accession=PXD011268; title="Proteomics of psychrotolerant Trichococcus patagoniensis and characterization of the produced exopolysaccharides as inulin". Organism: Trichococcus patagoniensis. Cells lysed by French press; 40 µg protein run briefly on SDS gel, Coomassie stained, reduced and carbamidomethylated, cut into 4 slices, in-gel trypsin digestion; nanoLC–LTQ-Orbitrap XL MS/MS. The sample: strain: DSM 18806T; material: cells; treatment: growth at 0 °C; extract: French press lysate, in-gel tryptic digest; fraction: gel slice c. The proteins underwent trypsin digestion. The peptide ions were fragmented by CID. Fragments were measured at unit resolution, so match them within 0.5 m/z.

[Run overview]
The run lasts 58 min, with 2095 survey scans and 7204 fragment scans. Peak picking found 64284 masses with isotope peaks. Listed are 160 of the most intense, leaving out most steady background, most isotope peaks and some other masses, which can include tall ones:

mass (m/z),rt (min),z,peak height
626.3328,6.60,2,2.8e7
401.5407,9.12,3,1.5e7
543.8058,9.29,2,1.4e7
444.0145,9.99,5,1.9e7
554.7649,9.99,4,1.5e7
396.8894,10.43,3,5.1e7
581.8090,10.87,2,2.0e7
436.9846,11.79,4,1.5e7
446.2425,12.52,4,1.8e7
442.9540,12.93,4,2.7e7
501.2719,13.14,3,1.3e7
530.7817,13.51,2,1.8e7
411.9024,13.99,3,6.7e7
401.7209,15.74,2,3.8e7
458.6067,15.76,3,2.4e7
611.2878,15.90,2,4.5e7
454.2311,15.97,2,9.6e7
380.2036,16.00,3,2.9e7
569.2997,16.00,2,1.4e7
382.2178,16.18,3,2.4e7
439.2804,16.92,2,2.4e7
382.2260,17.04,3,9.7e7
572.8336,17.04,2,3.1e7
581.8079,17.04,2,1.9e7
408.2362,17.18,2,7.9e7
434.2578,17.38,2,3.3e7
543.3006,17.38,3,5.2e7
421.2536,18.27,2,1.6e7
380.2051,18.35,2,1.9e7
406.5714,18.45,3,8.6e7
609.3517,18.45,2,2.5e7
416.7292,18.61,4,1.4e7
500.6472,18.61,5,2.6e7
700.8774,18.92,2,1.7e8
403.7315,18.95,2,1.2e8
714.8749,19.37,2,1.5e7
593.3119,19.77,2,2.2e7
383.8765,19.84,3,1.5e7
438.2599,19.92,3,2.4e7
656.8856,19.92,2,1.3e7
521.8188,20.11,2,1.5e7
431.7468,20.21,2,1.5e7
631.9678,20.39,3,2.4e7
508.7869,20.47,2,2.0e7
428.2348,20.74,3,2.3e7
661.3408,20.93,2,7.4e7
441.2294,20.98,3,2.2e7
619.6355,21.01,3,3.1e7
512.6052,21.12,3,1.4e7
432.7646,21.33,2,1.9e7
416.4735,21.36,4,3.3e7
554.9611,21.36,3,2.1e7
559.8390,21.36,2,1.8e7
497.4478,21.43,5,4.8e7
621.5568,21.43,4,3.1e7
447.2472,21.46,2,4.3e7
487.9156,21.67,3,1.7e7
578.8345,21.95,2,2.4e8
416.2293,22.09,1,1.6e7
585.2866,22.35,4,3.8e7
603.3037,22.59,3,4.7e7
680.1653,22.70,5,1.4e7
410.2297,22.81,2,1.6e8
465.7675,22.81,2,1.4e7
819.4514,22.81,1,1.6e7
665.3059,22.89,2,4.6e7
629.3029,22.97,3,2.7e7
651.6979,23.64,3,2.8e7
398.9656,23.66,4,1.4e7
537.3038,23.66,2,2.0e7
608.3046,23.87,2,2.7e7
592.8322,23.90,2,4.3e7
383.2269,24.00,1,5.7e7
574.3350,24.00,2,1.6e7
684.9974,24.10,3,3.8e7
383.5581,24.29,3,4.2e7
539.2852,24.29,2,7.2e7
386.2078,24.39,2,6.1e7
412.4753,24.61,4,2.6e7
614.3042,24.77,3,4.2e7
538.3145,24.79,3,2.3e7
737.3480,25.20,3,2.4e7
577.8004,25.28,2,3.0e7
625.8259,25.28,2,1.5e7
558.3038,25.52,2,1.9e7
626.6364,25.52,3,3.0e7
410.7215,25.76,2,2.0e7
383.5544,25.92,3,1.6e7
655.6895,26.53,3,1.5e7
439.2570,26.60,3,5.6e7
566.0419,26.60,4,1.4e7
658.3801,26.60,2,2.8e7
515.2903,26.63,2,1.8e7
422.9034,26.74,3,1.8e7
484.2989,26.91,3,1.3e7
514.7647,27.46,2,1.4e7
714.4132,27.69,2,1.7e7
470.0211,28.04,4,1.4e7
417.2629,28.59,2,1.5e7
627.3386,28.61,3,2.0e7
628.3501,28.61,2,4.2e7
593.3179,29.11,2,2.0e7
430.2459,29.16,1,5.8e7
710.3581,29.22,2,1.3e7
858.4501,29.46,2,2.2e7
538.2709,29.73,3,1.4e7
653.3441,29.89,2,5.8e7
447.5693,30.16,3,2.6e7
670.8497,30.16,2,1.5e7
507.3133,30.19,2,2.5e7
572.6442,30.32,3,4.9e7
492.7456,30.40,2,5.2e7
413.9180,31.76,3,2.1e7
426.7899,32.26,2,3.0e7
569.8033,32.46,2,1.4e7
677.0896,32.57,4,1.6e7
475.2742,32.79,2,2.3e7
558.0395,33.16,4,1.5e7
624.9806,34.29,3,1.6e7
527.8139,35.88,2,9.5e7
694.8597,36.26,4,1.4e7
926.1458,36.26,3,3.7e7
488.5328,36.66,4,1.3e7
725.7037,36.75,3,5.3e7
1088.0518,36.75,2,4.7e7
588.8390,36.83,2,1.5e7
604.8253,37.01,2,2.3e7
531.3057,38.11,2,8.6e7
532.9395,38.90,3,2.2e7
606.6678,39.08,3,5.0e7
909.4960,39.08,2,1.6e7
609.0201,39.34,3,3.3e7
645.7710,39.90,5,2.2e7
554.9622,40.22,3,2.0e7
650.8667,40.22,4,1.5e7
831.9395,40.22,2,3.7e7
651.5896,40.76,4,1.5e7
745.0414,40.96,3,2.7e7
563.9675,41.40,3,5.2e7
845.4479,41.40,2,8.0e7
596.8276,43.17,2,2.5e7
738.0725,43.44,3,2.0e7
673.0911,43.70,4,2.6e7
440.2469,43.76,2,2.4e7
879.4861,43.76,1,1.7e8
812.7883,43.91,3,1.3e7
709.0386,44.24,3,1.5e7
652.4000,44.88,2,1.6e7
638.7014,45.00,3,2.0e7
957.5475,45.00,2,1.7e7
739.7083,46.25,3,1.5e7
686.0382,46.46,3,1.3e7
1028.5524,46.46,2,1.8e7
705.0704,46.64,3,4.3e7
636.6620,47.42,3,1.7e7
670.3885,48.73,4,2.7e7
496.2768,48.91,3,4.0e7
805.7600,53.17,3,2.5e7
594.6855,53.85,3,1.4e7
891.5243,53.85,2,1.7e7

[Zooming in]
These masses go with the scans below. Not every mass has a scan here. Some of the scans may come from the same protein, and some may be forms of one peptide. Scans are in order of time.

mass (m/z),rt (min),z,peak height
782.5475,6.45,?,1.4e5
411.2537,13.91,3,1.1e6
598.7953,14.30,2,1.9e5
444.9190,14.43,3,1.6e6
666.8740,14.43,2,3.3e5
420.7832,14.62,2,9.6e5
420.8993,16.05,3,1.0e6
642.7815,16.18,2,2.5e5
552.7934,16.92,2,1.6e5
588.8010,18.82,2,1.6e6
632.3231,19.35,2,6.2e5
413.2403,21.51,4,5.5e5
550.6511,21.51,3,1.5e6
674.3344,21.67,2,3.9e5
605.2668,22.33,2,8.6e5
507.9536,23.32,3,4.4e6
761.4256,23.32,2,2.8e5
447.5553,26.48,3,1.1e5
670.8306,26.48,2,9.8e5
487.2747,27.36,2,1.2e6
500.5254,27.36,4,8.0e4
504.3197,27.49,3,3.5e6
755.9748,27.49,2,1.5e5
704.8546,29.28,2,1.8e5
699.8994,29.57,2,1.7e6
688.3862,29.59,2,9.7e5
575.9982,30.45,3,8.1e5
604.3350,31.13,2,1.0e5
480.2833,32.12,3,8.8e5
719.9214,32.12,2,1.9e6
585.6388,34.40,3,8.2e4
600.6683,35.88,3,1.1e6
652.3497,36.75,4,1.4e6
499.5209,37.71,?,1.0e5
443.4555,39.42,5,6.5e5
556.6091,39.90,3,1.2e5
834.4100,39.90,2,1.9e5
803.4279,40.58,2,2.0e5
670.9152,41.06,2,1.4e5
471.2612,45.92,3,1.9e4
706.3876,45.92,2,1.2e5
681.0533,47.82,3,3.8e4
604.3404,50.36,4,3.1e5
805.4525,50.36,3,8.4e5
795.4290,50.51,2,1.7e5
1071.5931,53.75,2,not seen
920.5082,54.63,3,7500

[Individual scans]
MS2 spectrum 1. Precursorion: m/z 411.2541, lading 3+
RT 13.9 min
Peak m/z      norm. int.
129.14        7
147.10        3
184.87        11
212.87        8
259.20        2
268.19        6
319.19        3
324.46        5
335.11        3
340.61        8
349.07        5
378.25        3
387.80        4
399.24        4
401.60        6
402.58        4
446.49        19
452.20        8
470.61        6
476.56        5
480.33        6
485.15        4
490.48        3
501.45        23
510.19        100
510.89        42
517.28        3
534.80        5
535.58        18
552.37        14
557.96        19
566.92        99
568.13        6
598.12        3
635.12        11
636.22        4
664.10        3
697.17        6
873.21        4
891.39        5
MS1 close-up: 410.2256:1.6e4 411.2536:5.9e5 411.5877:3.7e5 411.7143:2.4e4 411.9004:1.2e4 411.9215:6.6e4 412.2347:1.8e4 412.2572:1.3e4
Likeliest peptide: VLKVQEPYKK, 0.99
Fragment assignments:
184.87: a2
212.87: b2
349.07: b6 2+
446.49: y7 2+
501.45: y8-H2O 2+ or y8-NH3 2+
510.19: y8 2+
557.96: y9-H2O 2+ or y9-NH3 2+
566.92: y9 2+
664.10: y5
697.17: b6
891.39: y7

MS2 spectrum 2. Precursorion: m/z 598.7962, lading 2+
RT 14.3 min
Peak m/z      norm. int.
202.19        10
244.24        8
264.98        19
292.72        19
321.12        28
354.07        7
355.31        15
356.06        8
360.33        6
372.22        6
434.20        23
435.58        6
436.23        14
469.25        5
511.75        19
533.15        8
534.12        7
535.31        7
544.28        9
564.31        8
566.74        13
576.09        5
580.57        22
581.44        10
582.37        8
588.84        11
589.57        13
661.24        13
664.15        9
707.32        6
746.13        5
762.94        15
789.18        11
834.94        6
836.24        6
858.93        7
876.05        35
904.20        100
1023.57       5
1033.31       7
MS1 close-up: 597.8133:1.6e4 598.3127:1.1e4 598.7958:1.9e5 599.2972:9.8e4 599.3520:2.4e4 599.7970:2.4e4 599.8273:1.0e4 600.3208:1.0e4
Likeliest peptide: YEDQQVISSK, 0.99
Fragment assignments:
264.98: a2
292.72: b2
321.12: y3
434.20: y4
533.15: y5
589.57: p-H2O 2+
661.24: y6
664.15: b5
746.13: b6-NH3
762.94: b6
789.18: y7
876.05: b7
904.20: y8

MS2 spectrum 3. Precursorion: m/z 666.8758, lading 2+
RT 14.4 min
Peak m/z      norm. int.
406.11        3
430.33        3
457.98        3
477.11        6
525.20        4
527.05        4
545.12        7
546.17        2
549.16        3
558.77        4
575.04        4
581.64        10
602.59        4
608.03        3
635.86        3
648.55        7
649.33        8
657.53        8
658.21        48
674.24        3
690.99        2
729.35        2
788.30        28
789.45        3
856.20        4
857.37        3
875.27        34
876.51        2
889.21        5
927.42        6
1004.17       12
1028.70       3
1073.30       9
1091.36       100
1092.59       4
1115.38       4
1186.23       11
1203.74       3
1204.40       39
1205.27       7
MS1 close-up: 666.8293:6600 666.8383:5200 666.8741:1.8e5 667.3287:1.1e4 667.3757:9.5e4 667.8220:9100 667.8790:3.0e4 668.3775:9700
Likeliest peptide: KISESPTLATSAK, 0.99
Fragment assignments:
406.11: y4
457.98: b4
477.11: y5
527.05: b5-H2O
545.12: b5
602.59: y12 2+
657.53: p-H2O 2+
674.24: y7-NH3
788.30: y8
789.45: y8 iso1
856.20: b8
875.27: y9
927.42: b9
1004.17: y10
1073.30: y11-H2O
1091.36: y11
1115.38: b11
1204.40: y12
1205.27: y12 iso1

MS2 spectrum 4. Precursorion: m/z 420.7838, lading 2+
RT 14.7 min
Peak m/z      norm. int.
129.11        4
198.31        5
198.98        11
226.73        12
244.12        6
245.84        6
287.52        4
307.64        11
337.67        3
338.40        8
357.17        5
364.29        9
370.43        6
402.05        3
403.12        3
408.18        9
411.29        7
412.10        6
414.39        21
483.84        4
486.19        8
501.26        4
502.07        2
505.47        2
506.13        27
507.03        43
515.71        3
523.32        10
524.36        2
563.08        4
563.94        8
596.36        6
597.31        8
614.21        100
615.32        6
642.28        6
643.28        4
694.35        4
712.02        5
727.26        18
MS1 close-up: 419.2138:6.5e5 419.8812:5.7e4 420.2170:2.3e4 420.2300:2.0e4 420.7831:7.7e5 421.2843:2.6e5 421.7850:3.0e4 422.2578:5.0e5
Likeliest peptide: IIKELPK, 0.99
Fragment assignments:
129.11: y1-H2O
198.98: a2
244.12: y2
307.64: y5 2+
357.17: y3
364.29: y6 2+
486.19: y4
596.36: y5-H2O
614.21: y5
615.32: y5 iso1
694.35: b6
727.26: y6

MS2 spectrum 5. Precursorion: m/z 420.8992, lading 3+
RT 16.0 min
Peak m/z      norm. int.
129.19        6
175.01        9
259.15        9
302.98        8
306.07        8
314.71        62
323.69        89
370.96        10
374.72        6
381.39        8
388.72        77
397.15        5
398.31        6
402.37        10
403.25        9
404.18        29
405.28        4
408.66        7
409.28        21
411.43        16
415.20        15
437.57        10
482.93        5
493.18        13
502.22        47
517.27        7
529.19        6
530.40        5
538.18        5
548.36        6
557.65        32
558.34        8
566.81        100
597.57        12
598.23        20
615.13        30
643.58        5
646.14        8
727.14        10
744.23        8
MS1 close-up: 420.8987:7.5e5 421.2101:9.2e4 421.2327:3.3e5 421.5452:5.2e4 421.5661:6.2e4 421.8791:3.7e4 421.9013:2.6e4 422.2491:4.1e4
Likeliest peptide: KEEIDELTKR, 0.99
Fragment assignments:
175.01: y1
259.15: y4 2+
302.98: y2
314.71: y5-H2O 2+
323.69: y5 2+
404.18: y3
405.28: y3 iso1
437.57: y7 2+
493.18: y8-H2O 2+
502.22: y8 2+
517.27: y4
557.65: y9-H2O 2+
566.81: y9 2+
615.13: b5
646.14: y5
744.23: b6

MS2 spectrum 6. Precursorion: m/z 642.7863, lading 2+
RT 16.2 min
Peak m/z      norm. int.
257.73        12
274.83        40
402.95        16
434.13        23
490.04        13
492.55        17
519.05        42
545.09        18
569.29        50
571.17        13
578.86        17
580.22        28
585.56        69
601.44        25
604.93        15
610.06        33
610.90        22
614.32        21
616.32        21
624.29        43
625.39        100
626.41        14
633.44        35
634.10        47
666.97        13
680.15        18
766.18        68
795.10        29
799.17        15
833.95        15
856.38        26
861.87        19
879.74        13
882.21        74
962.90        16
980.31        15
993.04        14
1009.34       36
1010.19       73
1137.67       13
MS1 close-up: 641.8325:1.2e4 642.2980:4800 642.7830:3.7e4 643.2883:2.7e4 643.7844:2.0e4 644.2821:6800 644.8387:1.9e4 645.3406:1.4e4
Likeliest peptide: NC[Carbamidomethyl]QSDFVEGTK, 0.99
Fragment assignments:
257.73: b2-NH3
274.83: b2
402.95: b3
434.13: y4
490.04: b4
585.56: y10 2+
604.93: b5
633.44: p-H2O 2+
680.15: y6
795.10: y7
882.21: y8
980.31: b8
1010.19: y9

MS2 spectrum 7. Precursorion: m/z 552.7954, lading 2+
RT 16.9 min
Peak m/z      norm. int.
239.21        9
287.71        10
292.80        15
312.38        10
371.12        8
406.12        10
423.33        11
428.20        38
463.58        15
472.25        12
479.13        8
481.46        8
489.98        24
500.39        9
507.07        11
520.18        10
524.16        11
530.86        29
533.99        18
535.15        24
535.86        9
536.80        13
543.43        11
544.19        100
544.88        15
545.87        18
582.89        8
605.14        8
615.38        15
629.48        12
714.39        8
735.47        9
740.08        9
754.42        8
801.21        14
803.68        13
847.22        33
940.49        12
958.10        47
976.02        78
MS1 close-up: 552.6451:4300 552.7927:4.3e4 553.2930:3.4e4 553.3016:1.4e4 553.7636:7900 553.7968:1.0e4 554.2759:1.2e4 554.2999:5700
Likeliest peptide: KEEIDELTK, 0.95
Fragment assignments:
489.98: y4
543.43: p-H2O 2+
605.14: y5
847.22: y7
958.10: b8
976.02: y8

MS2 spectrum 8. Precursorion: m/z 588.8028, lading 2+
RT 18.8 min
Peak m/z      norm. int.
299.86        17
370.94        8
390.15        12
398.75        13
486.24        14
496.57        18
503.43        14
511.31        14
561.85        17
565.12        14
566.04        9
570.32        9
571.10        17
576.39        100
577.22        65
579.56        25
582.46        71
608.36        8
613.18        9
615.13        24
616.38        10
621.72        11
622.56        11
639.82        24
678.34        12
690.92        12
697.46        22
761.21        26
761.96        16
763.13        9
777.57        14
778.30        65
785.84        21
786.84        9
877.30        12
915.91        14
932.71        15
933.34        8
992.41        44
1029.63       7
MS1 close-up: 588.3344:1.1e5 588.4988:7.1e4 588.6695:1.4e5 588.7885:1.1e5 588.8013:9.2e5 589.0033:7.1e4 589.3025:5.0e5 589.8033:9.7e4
Likeliest peptide: ALDVYENQPK, 0.99
Fragment assignments:
299.86: b3
370.94: a4
486.24: y4
496.57: y8 2+
579.56: p-H2O 2+
615.13: y5
761.21: y6-NH3
778.30: y6
877.30: y7
933.34: b8
992.41: y8

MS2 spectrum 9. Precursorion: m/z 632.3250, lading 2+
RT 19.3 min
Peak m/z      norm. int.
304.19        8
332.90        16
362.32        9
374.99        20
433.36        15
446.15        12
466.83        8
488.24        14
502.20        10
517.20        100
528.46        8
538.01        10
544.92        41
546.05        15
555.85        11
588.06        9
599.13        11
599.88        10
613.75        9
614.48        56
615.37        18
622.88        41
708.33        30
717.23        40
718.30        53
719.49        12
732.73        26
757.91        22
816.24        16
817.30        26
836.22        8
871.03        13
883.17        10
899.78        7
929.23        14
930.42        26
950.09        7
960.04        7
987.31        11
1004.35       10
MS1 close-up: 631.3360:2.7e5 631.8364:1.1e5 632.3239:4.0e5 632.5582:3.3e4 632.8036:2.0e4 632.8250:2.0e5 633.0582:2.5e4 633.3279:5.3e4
Likeliest peptide: ELANQGYIAER, 0.98
Fragment assignments:
304.19: y2
374.99: y3
466.83: y8-H2O 2+
488.24: y4
622.88: p-H2O 2+
708.33: y6
836.22: y7
1004.35: y9-NH3

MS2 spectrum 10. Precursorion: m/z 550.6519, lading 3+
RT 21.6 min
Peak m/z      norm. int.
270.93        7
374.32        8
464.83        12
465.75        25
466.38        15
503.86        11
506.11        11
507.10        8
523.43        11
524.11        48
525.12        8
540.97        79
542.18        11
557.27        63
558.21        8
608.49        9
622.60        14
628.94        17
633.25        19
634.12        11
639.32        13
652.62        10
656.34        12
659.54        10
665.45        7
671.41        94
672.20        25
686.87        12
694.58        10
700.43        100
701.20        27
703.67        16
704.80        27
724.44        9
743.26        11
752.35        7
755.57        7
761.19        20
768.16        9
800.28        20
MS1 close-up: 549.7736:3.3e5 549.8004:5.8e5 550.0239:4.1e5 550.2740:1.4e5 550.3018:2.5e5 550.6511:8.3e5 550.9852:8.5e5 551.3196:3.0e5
Likeliest peptide: KLLQAGLSAEAIHGNK, 0.90
Fragment assignments:
466.38: b4-NH3
639.32: y6
704.80: y14 2+
724.44: b7

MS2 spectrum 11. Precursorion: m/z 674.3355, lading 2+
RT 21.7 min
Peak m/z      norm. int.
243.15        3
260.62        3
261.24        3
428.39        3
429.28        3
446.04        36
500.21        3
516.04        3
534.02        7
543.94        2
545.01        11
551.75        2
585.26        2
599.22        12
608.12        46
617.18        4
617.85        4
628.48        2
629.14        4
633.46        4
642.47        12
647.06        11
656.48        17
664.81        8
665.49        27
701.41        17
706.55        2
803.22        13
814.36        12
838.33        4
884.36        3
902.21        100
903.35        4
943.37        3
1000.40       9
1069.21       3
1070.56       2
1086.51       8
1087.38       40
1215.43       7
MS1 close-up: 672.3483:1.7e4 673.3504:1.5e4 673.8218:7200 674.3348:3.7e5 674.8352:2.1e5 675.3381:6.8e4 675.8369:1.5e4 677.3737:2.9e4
Likeliest peptide: LM[Oxidation]SGEIRVPSEN, 0.99
Fragment assignments:
243.15: b2-H2O
446.04: y4
516.04: b5-H2O
534.02: b5
545.01: y5
599.22: b11-H2O 2+
608.12: b11 2+
617.85: y11 2+
629.14: b6-H2O
647.06: b6
665.49: p-H2O 2+
701.41: y6
803.22: b7
814.36: y7
884.36: b8-H2O
902.21: b8
903.35: b8 iso1
943.37: y8
1000.40: y9
1086.51: b10
1087.38: y10
1215.43: b11

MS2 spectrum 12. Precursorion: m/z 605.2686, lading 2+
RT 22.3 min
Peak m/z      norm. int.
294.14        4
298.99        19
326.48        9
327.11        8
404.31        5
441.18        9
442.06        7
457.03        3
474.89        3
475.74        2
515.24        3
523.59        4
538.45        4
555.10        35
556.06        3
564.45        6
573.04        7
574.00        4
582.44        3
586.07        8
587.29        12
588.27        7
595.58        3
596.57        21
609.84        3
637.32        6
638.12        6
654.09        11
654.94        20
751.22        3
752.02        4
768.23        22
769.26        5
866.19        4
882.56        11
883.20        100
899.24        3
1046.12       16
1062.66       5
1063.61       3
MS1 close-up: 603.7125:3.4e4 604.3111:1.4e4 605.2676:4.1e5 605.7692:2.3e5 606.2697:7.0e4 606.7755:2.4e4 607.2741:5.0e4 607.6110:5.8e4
Likeliest peptide: YYDNVNFM[Oxidation]K, 0.99
Fragment assignments:
294.14: y2
298.99: a2
327.11: b2
441.18: y3
523.59: y8 2+
555.10: y4
654.09: y5
654.94: b5
752.02: b6-NH3
768.23: y6
866.19: y7-NH3
883.20: y7
899.24: b7-NH3
1046.12: y8 or b8-NH3

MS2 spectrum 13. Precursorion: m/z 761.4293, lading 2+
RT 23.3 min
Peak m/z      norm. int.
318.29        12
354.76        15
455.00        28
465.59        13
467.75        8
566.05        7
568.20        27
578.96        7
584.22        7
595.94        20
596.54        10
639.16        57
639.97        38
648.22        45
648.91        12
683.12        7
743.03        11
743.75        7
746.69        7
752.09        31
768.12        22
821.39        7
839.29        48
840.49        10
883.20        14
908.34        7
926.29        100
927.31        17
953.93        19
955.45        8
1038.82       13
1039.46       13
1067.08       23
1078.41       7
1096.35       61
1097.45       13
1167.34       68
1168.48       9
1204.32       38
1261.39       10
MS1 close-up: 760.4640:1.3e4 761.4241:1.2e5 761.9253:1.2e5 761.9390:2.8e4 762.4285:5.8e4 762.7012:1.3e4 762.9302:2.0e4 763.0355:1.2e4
Likeliest peptide: LLQAGLSAEAIHGNK, 0.99
Fragment assignments:
354.76: b3
455.00: y4
568.20: y5 or a6
578.96: b6-NH3
584.22: y12 2+
595.94: b6
639.16: y6
648.22: y13 2+
683.12: b7
752.09: p-H2O 2+
768.12: y7
821.39: y8-H2O
839.29: y8
840.49: y8 iso1
883.20: b9
908.34: y9-H2O
926.29: y9
927.31: y9 iso1
1039.46: y10
1078.41: y11-H2O
1096.35: y11
1097.45: y11 iso1
1167.34: y12
1168.48: y12 iso1
1204.32: b12
1261.39: b13

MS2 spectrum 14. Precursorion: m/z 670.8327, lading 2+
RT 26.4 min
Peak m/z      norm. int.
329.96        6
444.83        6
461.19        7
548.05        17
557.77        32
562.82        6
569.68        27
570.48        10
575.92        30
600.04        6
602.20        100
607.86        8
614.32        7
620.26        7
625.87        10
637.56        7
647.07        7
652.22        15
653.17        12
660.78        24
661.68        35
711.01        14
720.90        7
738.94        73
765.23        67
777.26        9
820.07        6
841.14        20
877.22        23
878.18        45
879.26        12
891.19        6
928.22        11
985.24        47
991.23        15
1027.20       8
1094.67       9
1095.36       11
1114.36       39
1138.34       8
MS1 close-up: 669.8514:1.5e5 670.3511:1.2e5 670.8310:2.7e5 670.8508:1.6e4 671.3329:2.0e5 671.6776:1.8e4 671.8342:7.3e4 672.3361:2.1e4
Likeliest peptide: LLEGYYPDTNR, 0.99
Fragment assignments:
548.05: a5
557.77: y9 2+
575.92: b5
602.20: y5
614.32: y10 2+
661.68: p-H2O 2+
738.94: b6
765.23: y6
928.22: y7
985.24: y8
1114.36: y9
1138.34: a10

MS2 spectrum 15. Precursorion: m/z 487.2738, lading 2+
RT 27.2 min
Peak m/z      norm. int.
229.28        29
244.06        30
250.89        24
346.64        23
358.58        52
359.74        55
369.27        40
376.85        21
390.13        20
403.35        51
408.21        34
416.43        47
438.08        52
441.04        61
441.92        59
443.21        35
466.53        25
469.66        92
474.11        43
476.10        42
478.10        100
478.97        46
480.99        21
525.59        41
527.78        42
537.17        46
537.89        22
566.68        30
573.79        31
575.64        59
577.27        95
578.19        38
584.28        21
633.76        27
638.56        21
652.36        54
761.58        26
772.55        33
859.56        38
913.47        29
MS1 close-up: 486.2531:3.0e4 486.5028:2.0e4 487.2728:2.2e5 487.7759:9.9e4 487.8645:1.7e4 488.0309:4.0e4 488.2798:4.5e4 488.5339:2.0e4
Likeliest peptide: not identified

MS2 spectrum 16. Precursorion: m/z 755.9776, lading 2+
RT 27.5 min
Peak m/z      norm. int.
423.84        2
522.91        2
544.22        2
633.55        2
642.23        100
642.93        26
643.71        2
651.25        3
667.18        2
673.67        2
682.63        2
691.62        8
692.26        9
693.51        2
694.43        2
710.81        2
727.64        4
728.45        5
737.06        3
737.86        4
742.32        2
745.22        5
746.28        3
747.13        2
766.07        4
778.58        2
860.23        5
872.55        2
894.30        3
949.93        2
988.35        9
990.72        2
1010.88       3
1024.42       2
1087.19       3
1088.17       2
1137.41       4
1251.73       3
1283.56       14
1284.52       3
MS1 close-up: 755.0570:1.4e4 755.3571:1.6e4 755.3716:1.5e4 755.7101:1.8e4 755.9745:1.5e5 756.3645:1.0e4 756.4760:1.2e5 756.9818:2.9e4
Likeliest peptide: KVPVVKDQPFLLK, 0.99
Fragment assignments:
642.23: y11 2+
651.25: b6
692.26: y12 2+
745.22: y6
746.28: y6 iso1
860.23: y7
894.30: b8
988.35: y8
1283.56: y11
1284.52: y11 iso1

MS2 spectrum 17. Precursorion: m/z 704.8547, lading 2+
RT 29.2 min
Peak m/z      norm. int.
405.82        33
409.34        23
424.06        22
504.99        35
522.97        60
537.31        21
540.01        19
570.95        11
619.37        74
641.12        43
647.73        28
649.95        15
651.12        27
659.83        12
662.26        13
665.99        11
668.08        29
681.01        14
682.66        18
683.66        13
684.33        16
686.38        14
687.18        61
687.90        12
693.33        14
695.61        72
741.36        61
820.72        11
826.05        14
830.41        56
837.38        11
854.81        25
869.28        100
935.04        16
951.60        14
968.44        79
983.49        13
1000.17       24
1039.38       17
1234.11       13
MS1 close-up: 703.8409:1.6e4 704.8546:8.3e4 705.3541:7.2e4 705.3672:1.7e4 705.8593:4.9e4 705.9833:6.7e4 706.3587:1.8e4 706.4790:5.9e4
Likeliest peptide: NGPTAVQGFQFSR, 0.99
Fragment assignments:
409.34: y3
424.06: b5-NH3
537.31: y4
540.01: b6
570.95: y10 2+
619.37: y11 2+
647.73: y12 2+
651.12: b7-NH3
668.08: b7
684.33: y5
695.61: p-H2O 2+
741.36: y6
869.28: y7
968.44: y8
983.49: b10-NH3
1039.38: y9

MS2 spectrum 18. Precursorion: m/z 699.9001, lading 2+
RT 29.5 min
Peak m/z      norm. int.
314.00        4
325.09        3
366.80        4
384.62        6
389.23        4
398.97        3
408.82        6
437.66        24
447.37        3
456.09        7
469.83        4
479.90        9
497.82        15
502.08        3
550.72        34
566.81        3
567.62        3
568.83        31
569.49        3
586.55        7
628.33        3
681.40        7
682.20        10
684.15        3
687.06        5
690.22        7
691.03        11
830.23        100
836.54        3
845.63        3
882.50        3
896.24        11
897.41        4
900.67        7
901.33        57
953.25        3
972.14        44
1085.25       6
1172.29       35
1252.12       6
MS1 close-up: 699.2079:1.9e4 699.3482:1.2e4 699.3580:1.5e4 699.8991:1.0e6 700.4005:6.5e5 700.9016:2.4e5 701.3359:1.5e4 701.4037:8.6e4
Likeliest peptide: IISIAAPESQLEK, 0.99
Fragment assignments:
314.00: b3
398.97: a4
479.90: b5-H2O
586.55: y11 2+
830.23: y7
901.33: y8
972.14: y9
1085.25: y10
1172.29: y11

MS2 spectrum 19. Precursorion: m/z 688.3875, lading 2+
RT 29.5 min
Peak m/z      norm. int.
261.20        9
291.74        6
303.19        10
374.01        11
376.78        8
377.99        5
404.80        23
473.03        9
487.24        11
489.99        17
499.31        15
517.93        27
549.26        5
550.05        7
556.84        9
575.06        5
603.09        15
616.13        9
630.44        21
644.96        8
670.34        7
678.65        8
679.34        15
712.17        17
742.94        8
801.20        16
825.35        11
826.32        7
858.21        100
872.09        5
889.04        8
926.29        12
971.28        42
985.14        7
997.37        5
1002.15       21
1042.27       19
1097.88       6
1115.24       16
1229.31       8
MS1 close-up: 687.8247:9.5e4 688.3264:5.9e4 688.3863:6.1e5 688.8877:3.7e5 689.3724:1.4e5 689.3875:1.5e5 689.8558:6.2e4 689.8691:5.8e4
Likeliest peptide: IGYAIGNAEIINK, 0.99
Fragment assignments:
374.01: y3
376.78: a4
404.80: b4
487.24: y4
489.99: a5
517.93: b5
575.06: b6
603.09: y11 2+
616.13: y5
679.34: p-H2O 2+
801.20: y7
858.21: y8
872.09: b9-NH3
889.04: b9
971.28: y9
985.14: b10-NH3
1002.15: b10
1042.27: y10
1115.24: b11
1229.31: b12

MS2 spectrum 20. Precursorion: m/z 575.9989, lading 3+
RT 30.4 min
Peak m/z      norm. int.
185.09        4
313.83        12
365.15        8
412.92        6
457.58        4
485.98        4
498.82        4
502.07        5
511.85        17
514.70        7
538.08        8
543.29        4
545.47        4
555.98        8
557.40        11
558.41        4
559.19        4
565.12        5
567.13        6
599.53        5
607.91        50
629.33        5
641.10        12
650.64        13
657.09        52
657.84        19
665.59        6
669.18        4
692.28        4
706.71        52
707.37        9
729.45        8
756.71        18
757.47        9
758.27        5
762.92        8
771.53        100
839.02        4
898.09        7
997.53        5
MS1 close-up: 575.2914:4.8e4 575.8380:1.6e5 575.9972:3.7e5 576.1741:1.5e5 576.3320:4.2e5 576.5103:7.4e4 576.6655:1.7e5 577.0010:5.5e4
Likeliest peptide: ALEVVEEKVNLINQK, 0.99
Fragment assignments:
313.83: b3
365.15: y6 2+
412.92: b4
502.07: y4
511.85: b5
543.29: y9 2+
555.98: b10 2+
607.91: y10 2+
641.10: b6
657.09: y11 2+
669.18: b12 2+
706.71: y12 2+
771.53: y13 2+
898.09: b8

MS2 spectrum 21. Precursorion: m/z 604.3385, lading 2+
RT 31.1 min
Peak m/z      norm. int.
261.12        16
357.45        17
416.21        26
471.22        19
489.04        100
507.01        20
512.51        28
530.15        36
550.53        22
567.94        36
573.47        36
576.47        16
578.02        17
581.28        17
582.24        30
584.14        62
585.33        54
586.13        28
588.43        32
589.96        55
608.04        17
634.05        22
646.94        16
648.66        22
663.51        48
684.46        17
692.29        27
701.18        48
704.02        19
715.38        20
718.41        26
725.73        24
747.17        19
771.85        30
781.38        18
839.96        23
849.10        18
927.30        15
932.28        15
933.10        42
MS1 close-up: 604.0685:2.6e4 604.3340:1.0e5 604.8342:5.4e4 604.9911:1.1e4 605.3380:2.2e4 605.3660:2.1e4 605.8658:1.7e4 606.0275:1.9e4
Likeliest peptide: no reliable match

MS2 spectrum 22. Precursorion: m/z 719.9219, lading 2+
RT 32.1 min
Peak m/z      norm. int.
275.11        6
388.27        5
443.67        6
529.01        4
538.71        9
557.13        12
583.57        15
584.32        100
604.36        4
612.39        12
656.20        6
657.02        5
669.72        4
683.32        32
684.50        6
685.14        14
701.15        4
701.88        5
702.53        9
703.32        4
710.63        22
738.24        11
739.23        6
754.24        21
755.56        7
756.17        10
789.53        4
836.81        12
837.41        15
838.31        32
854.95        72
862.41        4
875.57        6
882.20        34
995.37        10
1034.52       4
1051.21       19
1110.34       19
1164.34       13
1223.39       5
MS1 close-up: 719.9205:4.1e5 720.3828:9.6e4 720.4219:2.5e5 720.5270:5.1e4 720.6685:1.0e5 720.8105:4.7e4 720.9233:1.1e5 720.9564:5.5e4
Likeliest peptide: NTLDIQAVPVIQK, 0.99
Fragment assignments:
275.11: y2
388.27: y3
529.01: a5
557.13: b5
584.32: y5
612.39: y11 2+
683.32: y6
684.50: y6 iso1
685.14: b6
710.63: p-H2O 2+
738.24: b7-H2O
754.24: y7
756.17: b7
837.41: b8-H2O
838.31: b8-NH3
882.20: y8
995.37: y9
1034.52: b10-NH3
1051.21: b10
1110.34: y10
1164.34: b11
1223.39: y11

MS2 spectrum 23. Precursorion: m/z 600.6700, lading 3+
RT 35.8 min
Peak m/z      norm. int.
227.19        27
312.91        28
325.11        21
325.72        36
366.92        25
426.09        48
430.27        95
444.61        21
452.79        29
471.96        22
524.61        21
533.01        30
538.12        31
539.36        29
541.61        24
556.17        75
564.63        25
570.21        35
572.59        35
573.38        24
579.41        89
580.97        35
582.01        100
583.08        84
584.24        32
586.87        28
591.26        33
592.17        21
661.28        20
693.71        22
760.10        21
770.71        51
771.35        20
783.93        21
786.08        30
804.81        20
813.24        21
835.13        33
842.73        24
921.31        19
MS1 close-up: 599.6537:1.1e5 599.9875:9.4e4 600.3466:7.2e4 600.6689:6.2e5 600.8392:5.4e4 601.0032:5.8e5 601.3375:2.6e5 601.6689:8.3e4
Likeliest peptide: M[Oxidation]LFKELELNQHLLR, 0.60
Fragment assignments:
538.12: y4
770.71: y12 2+

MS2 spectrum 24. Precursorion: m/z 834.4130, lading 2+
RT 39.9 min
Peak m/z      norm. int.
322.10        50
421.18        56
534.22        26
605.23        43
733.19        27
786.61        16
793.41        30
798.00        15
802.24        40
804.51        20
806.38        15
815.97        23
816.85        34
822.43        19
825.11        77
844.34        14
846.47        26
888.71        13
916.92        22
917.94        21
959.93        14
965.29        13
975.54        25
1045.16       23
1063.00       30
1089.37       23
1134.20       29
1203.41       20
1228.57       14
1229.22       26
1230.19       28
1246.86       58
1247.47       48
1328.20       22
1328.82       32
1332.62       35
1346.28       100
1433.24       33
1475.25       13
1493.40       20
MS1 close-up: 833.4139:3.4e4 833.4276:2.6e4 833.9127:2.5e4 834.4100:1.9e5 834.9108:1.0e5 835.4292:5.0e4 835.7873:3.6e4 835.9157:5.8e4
Likeliest peptide: SM[Oxidation]TENNELQALVFR, 0.99
Fragment assignments:
322.10: y2
421.18: y3
534.22: y4
605.23: y5
733.19: y6
825.11: p-H2O 2+
846.47: y7
975.54: y8
1045.16: b9-H2O
1089.37: y9
1134.20: b10
1203.41: y10
1229.22: b11-H2O
1247.47: b11
1332.62: y11
1346.28: b12
1493.40: b13

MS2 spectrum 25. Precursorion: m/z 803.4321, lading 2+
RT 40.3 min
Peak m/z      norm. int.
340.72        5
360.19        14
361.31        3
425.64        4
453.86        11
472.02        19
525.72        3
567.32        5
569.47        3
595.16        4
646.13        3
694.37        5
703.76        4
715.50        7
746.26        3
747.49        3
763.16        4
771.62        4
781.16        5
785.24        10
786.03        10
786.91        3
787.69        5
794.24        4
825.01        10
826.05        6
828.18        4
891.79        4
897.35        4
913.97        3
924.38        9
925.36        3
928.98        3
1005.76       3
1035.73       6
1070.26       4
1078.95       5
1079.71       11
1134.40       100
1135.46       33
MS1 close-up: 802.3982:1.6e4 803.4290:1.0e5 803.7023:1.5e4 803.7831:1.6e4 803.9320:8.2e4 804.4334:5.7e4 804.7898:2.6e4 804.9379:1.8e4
Likeliest peptide: EATGLPIVTELM[Oxidation]STK, 0.90
Fragment assignments:
453.86: b5-H2O or y8-H2O 2+
472.02: b5
595.16: y5
763.16: b8-H2O
781.16: b8
794.24: p-H2O 2+
825.01: y7
826.05: y7 iso1
924.38: y8
925.36: y8 iso1
1134.40: y10
1135.46: y10 iso1

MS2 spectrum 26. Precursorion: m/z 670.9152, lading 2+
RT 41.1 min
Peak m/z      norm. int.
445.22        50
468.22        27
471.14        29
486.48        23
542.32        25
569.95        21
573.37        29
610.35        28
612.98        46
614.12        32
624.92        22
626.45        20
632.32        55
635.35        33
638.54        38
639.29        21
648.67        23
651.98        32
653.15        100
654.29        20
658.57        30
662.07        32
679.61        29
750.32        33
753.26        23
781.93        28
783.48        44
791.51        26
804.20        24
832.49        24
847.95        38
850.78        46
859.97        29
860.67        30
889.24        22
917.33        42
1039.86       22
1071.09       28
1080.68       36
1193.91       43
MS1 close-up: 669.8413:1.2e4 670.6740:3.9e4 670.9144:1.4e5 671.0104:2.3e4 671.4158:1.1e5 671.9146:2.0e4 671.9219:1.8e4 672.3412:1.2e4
Likeliest peptide: no confident match

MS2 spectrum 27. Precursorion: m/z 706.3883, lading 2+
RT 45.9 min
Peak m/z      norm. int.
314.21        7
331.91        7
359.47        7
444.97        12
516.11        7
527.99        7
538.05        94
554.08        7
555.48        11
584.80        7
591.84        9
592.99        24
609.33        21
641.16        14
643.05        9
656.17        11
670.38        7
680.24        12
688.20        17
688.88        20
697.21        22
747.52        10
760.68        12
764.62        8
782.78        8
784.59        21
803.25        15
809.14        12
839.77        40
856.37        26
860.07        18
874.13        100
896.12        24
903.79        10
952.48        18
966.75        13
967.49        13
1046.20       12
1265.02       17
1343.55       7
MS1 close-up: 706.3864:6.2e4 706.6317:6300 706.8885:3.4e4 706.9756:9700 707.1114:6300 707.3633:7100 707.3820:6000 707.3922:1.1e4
Likeliest peptide: ILFAASEAAPFFK, 0.99
Fragment assignments:
444.97: b4
516.11: b5
538.05: y4
592.99: y11 2+
609.33: y5
680.24: y6
697.21: p-H2O 2+
803.25: b8
809.14: y7
856.37: b9-H2O
874.13: b9
896.12: y8
967.49: y9

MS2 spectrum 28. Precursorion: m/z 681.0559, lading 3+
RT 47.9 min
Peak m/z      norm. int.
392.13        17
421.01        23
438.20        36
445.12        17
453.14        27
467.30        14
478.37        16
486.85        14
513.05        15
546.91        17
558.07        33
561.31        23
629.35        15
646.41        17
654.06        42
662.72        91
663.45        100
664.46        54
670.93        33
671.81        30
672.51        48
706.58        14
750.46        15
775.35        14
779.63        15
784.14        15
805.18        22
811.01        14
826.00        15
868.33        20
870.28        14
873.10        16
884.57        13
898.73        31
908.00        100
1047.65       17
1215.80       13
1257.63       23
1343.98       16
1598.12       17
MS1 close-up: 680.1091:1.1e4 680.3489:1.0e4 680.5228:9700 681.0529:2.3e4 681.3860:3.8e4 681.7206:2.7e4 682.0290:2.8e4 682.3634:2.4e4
Likeliest peptide: IINSDYLKYFIINPVTK, 0.65
Fragment assignments:
546.91: b9-H2O 2+
558.07: y5
629.35: b10 2+
908.00: y15 2+
1257.63: b10

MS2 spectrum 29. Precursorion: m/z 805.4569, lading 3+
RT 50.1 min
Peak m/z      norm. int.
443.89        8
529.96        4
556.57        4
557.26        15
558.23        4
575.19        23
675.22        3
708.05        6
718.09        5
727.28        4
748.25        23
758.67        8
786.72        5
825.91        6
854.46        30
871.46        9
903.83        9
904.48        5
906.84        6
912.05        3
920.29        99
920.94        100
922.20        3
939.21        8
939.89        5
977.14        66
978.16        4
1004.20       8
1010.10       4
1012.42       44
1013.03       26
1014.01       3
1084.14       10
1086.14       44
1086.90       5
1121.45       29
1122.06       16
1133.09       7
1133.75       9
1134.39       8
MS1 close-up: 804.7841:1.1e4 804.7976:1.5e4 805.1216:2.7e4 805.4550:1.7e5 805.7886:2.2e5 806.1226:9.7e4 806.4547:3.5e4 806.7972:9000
Likeliest peptide: TAAFALPILQNLTEEGTAGKGAIK, 0.90
Fragment assignments:
557.26: b6-H2O
558.23: b6-H2O iso1
575.19: b6
748.25: y22 3+
920.94: y18 2+
977.14: y19 2+
1012.42: y20 2+
1086.14: y21 2+
1121.45: y22 2+
1134.39: b23 2+

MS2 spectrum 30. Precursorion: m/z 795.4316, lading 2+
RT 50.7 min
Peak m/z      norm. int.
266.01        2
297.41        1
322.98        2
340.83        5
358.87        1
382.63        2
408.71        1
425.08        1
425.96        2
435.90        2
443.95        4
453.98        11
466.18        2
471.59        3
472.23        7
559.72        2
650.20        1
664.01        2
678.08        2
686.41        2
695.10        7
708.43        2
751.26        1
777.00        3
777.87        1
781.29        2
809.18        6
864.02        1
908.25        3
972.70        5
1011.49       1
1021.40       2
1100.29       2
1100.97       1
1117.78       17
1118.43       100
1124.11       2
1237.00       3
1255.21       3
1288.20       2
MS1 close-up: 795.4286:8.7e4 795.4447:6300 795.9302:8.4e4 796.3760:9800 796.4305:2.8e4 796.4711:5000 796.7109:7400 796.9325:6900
Against scan 25, this peptide measures about 16.00 Da lighter. Recurring here: scan 25's b5 and b8. Moved by the same mass: scan 25's y7 to 809.18, y8 to 908.25, y10 to 1118.43.
Likeliest peptide: EATGLPIVTELMSTK, 0.99
Fragment assignments:
340.83: b4-H2O
443.95: a5
453.98: b5-H2O
466.18: y4
472.23: b5
695.10: y13 2+
781.29: b8
809.18: y7
908.25: y8
1021.40: y9
1100.29: y10-H2O
1118.43: y10

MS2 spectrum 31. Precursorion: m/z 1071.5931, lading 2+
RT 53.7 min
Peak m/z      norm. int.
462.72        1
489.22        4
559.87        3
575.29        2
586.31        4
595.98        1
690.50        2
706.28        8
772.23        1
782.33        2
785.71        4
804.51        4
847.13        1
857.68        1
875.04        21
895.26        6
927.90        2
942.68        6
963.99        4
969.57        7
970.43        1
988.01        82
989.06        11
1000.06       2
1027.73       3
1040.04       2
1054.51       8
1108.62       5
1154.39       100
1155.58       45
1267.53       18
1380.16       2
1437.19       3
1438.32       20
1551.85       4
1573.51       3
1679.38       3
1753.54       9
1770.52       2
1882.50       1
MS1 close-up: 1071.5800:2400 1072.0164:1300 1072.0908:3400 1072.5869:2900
Likeliest peptide: M[Oxidation]VESELGLIPVGWEVVQLK, 0.90
Fragment assignments:
586.31: y5
875.04: b8 or y16-H2O 2+
988.01: b9
989.06: b9 iso1
1154.39: y10
1155.58: y10 iso1
1267.53: y11

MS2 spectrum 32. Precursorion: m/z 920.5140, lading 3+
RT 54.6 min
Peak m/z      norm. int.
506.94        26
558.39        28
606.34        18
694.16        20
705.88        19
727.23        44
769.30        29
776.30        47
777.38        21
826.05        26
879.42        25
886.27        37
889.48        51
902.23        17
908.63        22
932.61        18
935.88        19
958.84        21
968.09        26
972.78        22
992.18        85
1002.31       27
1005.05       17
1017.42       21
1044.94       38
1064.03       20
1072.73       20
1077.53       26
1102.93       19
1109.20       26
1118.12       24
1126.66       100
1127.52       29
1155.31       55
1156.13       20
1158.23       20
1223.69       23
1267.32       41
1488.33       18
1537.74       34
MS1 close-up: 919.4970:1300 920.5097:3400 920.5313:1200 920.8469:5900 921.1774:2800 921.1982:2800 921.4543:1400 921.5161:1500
Likeliest peptide: LTDKGVIVSPVIGETM[Oxidation]TILGLVGDTSK, 0.90
Fragment assignments:
506.94: y5
606.34: y6
727.23: b7
769.30: y15 2+
776.30: y8
777.38: y8 iso1
826.05: y16 2+ or b8
879.42: b17 2+
889.48: y9
935.88: b18 2+
992.18: b19 2+
1002.31: y10
1017.42: y20 2+
1077.53: b21 2+
1109.20: b11
1118.12: b22-H2O 2+
1126.66: b22 2+
1155.31: b23 2+
1537.74: y15

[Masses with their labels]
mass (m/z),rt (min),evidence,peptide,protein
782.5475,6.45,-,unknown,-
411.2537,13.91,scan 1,VLKVQEPYKK,3-deoxy-D-arabinoheptulosonate-7-phosphate synthase (A0A2T5IN00)
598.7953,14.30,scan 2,YEDQQVISSK,cinA
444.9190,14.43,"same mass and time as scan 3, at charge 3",KISESPTLATSAK,Aminotransferase (A0A2T5ILL0)
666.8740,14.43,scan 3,KISESPTLATSAK,Aminotransferase (A0A2T5ILL0)
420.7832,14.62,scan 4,IIKELPK,ATP-dependent RNA helicase CshA (A0A2T5IGJ4)
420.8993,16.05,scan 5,KEEIDELTKR,3-deoxy-D-arabinoheptulosonate-7-phosphate synthase (A0A2T5IN00)
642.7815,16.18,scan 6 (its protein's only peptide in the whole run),NC[Carbamidomethyl]QSDFVEGTK,Nucleoid associated protein NdpA (A0A2T5IPG1) (rests on one peptide)
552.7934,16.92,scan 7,KEEIDELTK,3-deoxy-D-arabinoheptulosonate-7-phosphate synthase (A0A2T5IN00)
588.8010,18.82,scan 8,ALDVYENQPK,glgA
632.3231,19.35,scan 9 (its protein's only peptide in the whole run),ELANQGYIAER,murT (rests on one peptide)
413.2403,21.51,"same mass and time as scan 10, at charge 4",KLLQAGLSAEAIHGNK,ATP-dependent RNA helicase CshA (A0A2T5IGJ4)
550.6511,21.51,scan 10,KLLQAGLSAEAIHGNK,ATP-dependent RNA helicase CshA (A0A2T5IGJ4)
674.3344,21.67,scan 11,LM[Oxidation]SGEIRVPSEN,Type I restriction enzyme S subunit (A0A2T5IL04)
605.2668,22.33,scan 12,YYDNVNFM[Oxidation]K,glgA
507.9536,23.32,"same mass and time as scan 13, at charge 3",LLQAGLSAEAIHGNK,ATP-dependent RNA helicase CshA (A0A2T5IGJ4)
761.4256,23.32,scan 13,LLQAGLSAEAIHGNK,ATP-dependent RNA helicase CshA (A0A2T5IGJ4)
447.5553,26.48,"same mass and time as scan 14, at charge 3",LLEGYYPDTNR,Beta sliding clamp (A0A2T5IIJ4)
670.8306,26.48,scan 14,LLEGYYPDTNR,Beta sliding clamp (A0A2T5IIJ4)
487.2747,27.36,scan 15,unknown,-
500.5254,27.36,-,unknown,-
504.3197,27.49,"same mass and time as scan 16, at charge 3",KVPVVKDQPFLLK,ATP-dependent RNA helicase CshA (A0A2T5IGJ4)
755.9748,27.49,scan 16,KVPVVKDQPFLLK,ATP-dependent RNA helicase CshA (A0A2T5IGJ4)
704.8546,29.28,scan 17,NGPTAVQGFQFSR,cinA
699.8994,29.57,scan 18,IISIAAPESQLEK,Beta sliding clamp (A0A2T5IIJ4)
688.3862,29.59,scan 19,IGYAIGNAEIINK,Aminotransferase (A0A2T5ILL0)
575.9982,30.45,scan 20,ALEVVEEKVNLINQK,UDP-glucose 6-dehydrogenase (A0A2T5IQ34)
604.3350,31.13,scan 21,unknown,-
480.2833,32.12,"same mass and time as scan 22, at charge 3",NTLDIQAVPVIQK,3-deoxy-D-arabinoheptulosonate-7-phosphate synthase (A0A2T5IN00)
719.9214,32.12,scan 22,NTLDIQAVPVIQK,3-deoxy-D-arabinoheptulosonate-7-phosphate synthase (A0A2T5IN00)
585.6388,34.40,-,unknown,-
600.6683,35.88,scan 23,M[Oxidation]LFKELELNQHLLR (uncertain),"ATP-dependent RNA helicase CshA (A0A2T5IGJ4), if the peptide is right"
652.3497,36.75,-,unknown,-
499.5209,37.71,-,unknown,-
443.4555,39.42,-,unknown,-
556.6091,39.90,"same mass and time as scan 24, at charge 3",SM[Oxidation]TENNELQALVFR,cinA
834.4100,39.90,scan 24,SM[Oxidation]TENNELQALVFR,cinA
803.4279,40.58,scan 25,EATGLPIVTELM[Oxidation]STK,3-deoxy-D-arabinoheptulosonate-7-phosphate synthase (A0A2T5IN00)
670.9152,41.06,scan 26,unknown,-
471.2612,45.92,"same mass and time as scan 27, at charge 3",ILFAASEAAPFFK,glgA
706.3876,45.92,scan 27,ILFAASEAAPFFK,glgA
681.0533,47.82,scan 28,IINSDYLKYFIINPVTK (uncertain),"Type I restriction enzyme S subunit (A0A2T5IL04), if the peptide is right"
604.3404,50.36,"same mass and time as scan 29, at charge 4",TAAFALPILQNLTEEGTAGKGAIK,ATP-dependent RNA helicase CshA (A0A2T5IGJ4)
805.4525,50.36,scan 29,TAAFALPILQNLTEEGTAGKGAIK,ATP-dependent RNA helicase CshA (A0A2T5IGJ4)
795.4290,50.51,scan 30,EATGLPIVTELMSTK,3-deoxy-D-arabinoheptulosonate-7-phosphate synthase (A0A2T5IN00)
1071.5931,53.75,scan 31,M[Oxidation]VESELGLIPVGWEVVQLK,Type I restriction enzyme S subunit (A0A2T5IL04)
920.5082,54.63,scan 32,LTDKGVIVSPVIGETM[Oxidation]TILGLVGDTSK,3-deoxy-D-arabinoheptulosonate-7-phosphate synthase (A0A2T5IN00)

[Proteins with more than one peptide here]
- Scans 1, 5, 7, 22, 25, 30 and 32: 6 peptides of 3-deoxy-D-arabinoheptulosonate-7-phosphate synthase (C8U37_10596, A0A2T5IN00). These scans cover residues 11-47, 62-71, 155-169 and 248-260 of its 341 residues.
- Scans 2, 17 and 24: 3 peptides of Putative competence-damage inducible protein (cinA, A0A2T5ILK9). These scans cover residues 109-122, 172-181 and 378-390 of its 418 residues.
- Scans 3 and 19: 2 peptides of Aminotransferase (C8U37_10782, A0A2T5ILL0). These scans cover residues 10-22 and 248-260 of its 396 residues.
- Scans 4, 10, 13, 16 and 29: 5 peptides of ATP-dependent RNA helicase CshA (C8U37_11537, A0A2T5IGJ4). These scans cover residues 52-75, 171-177, 262-277 and 365-377 of its 427 residues. Scan 23 may belong here too.
- Scans 8, 12 and 27: 3 peptides of Glycogen synthase (glgA, A0A2T5IN53). These scans cover residues 3-15, 194-202 and 437-446 of its 479 residues.
- Scans 11 and 31: 2 peptides of Type I restriction enzyme S subunit (C8U37_10868, A0A2T5IL04). These scans cover residues 216-234 and 403-414 of its 414 residues. Scan 28 may belong here too.
- Scans 14 and 18: 2 peptides of Beta sliding clamp (C8U37_11353, A0A2T5IIJ4). These scans cover residues 187-199 and 245-255 of its 383 residues.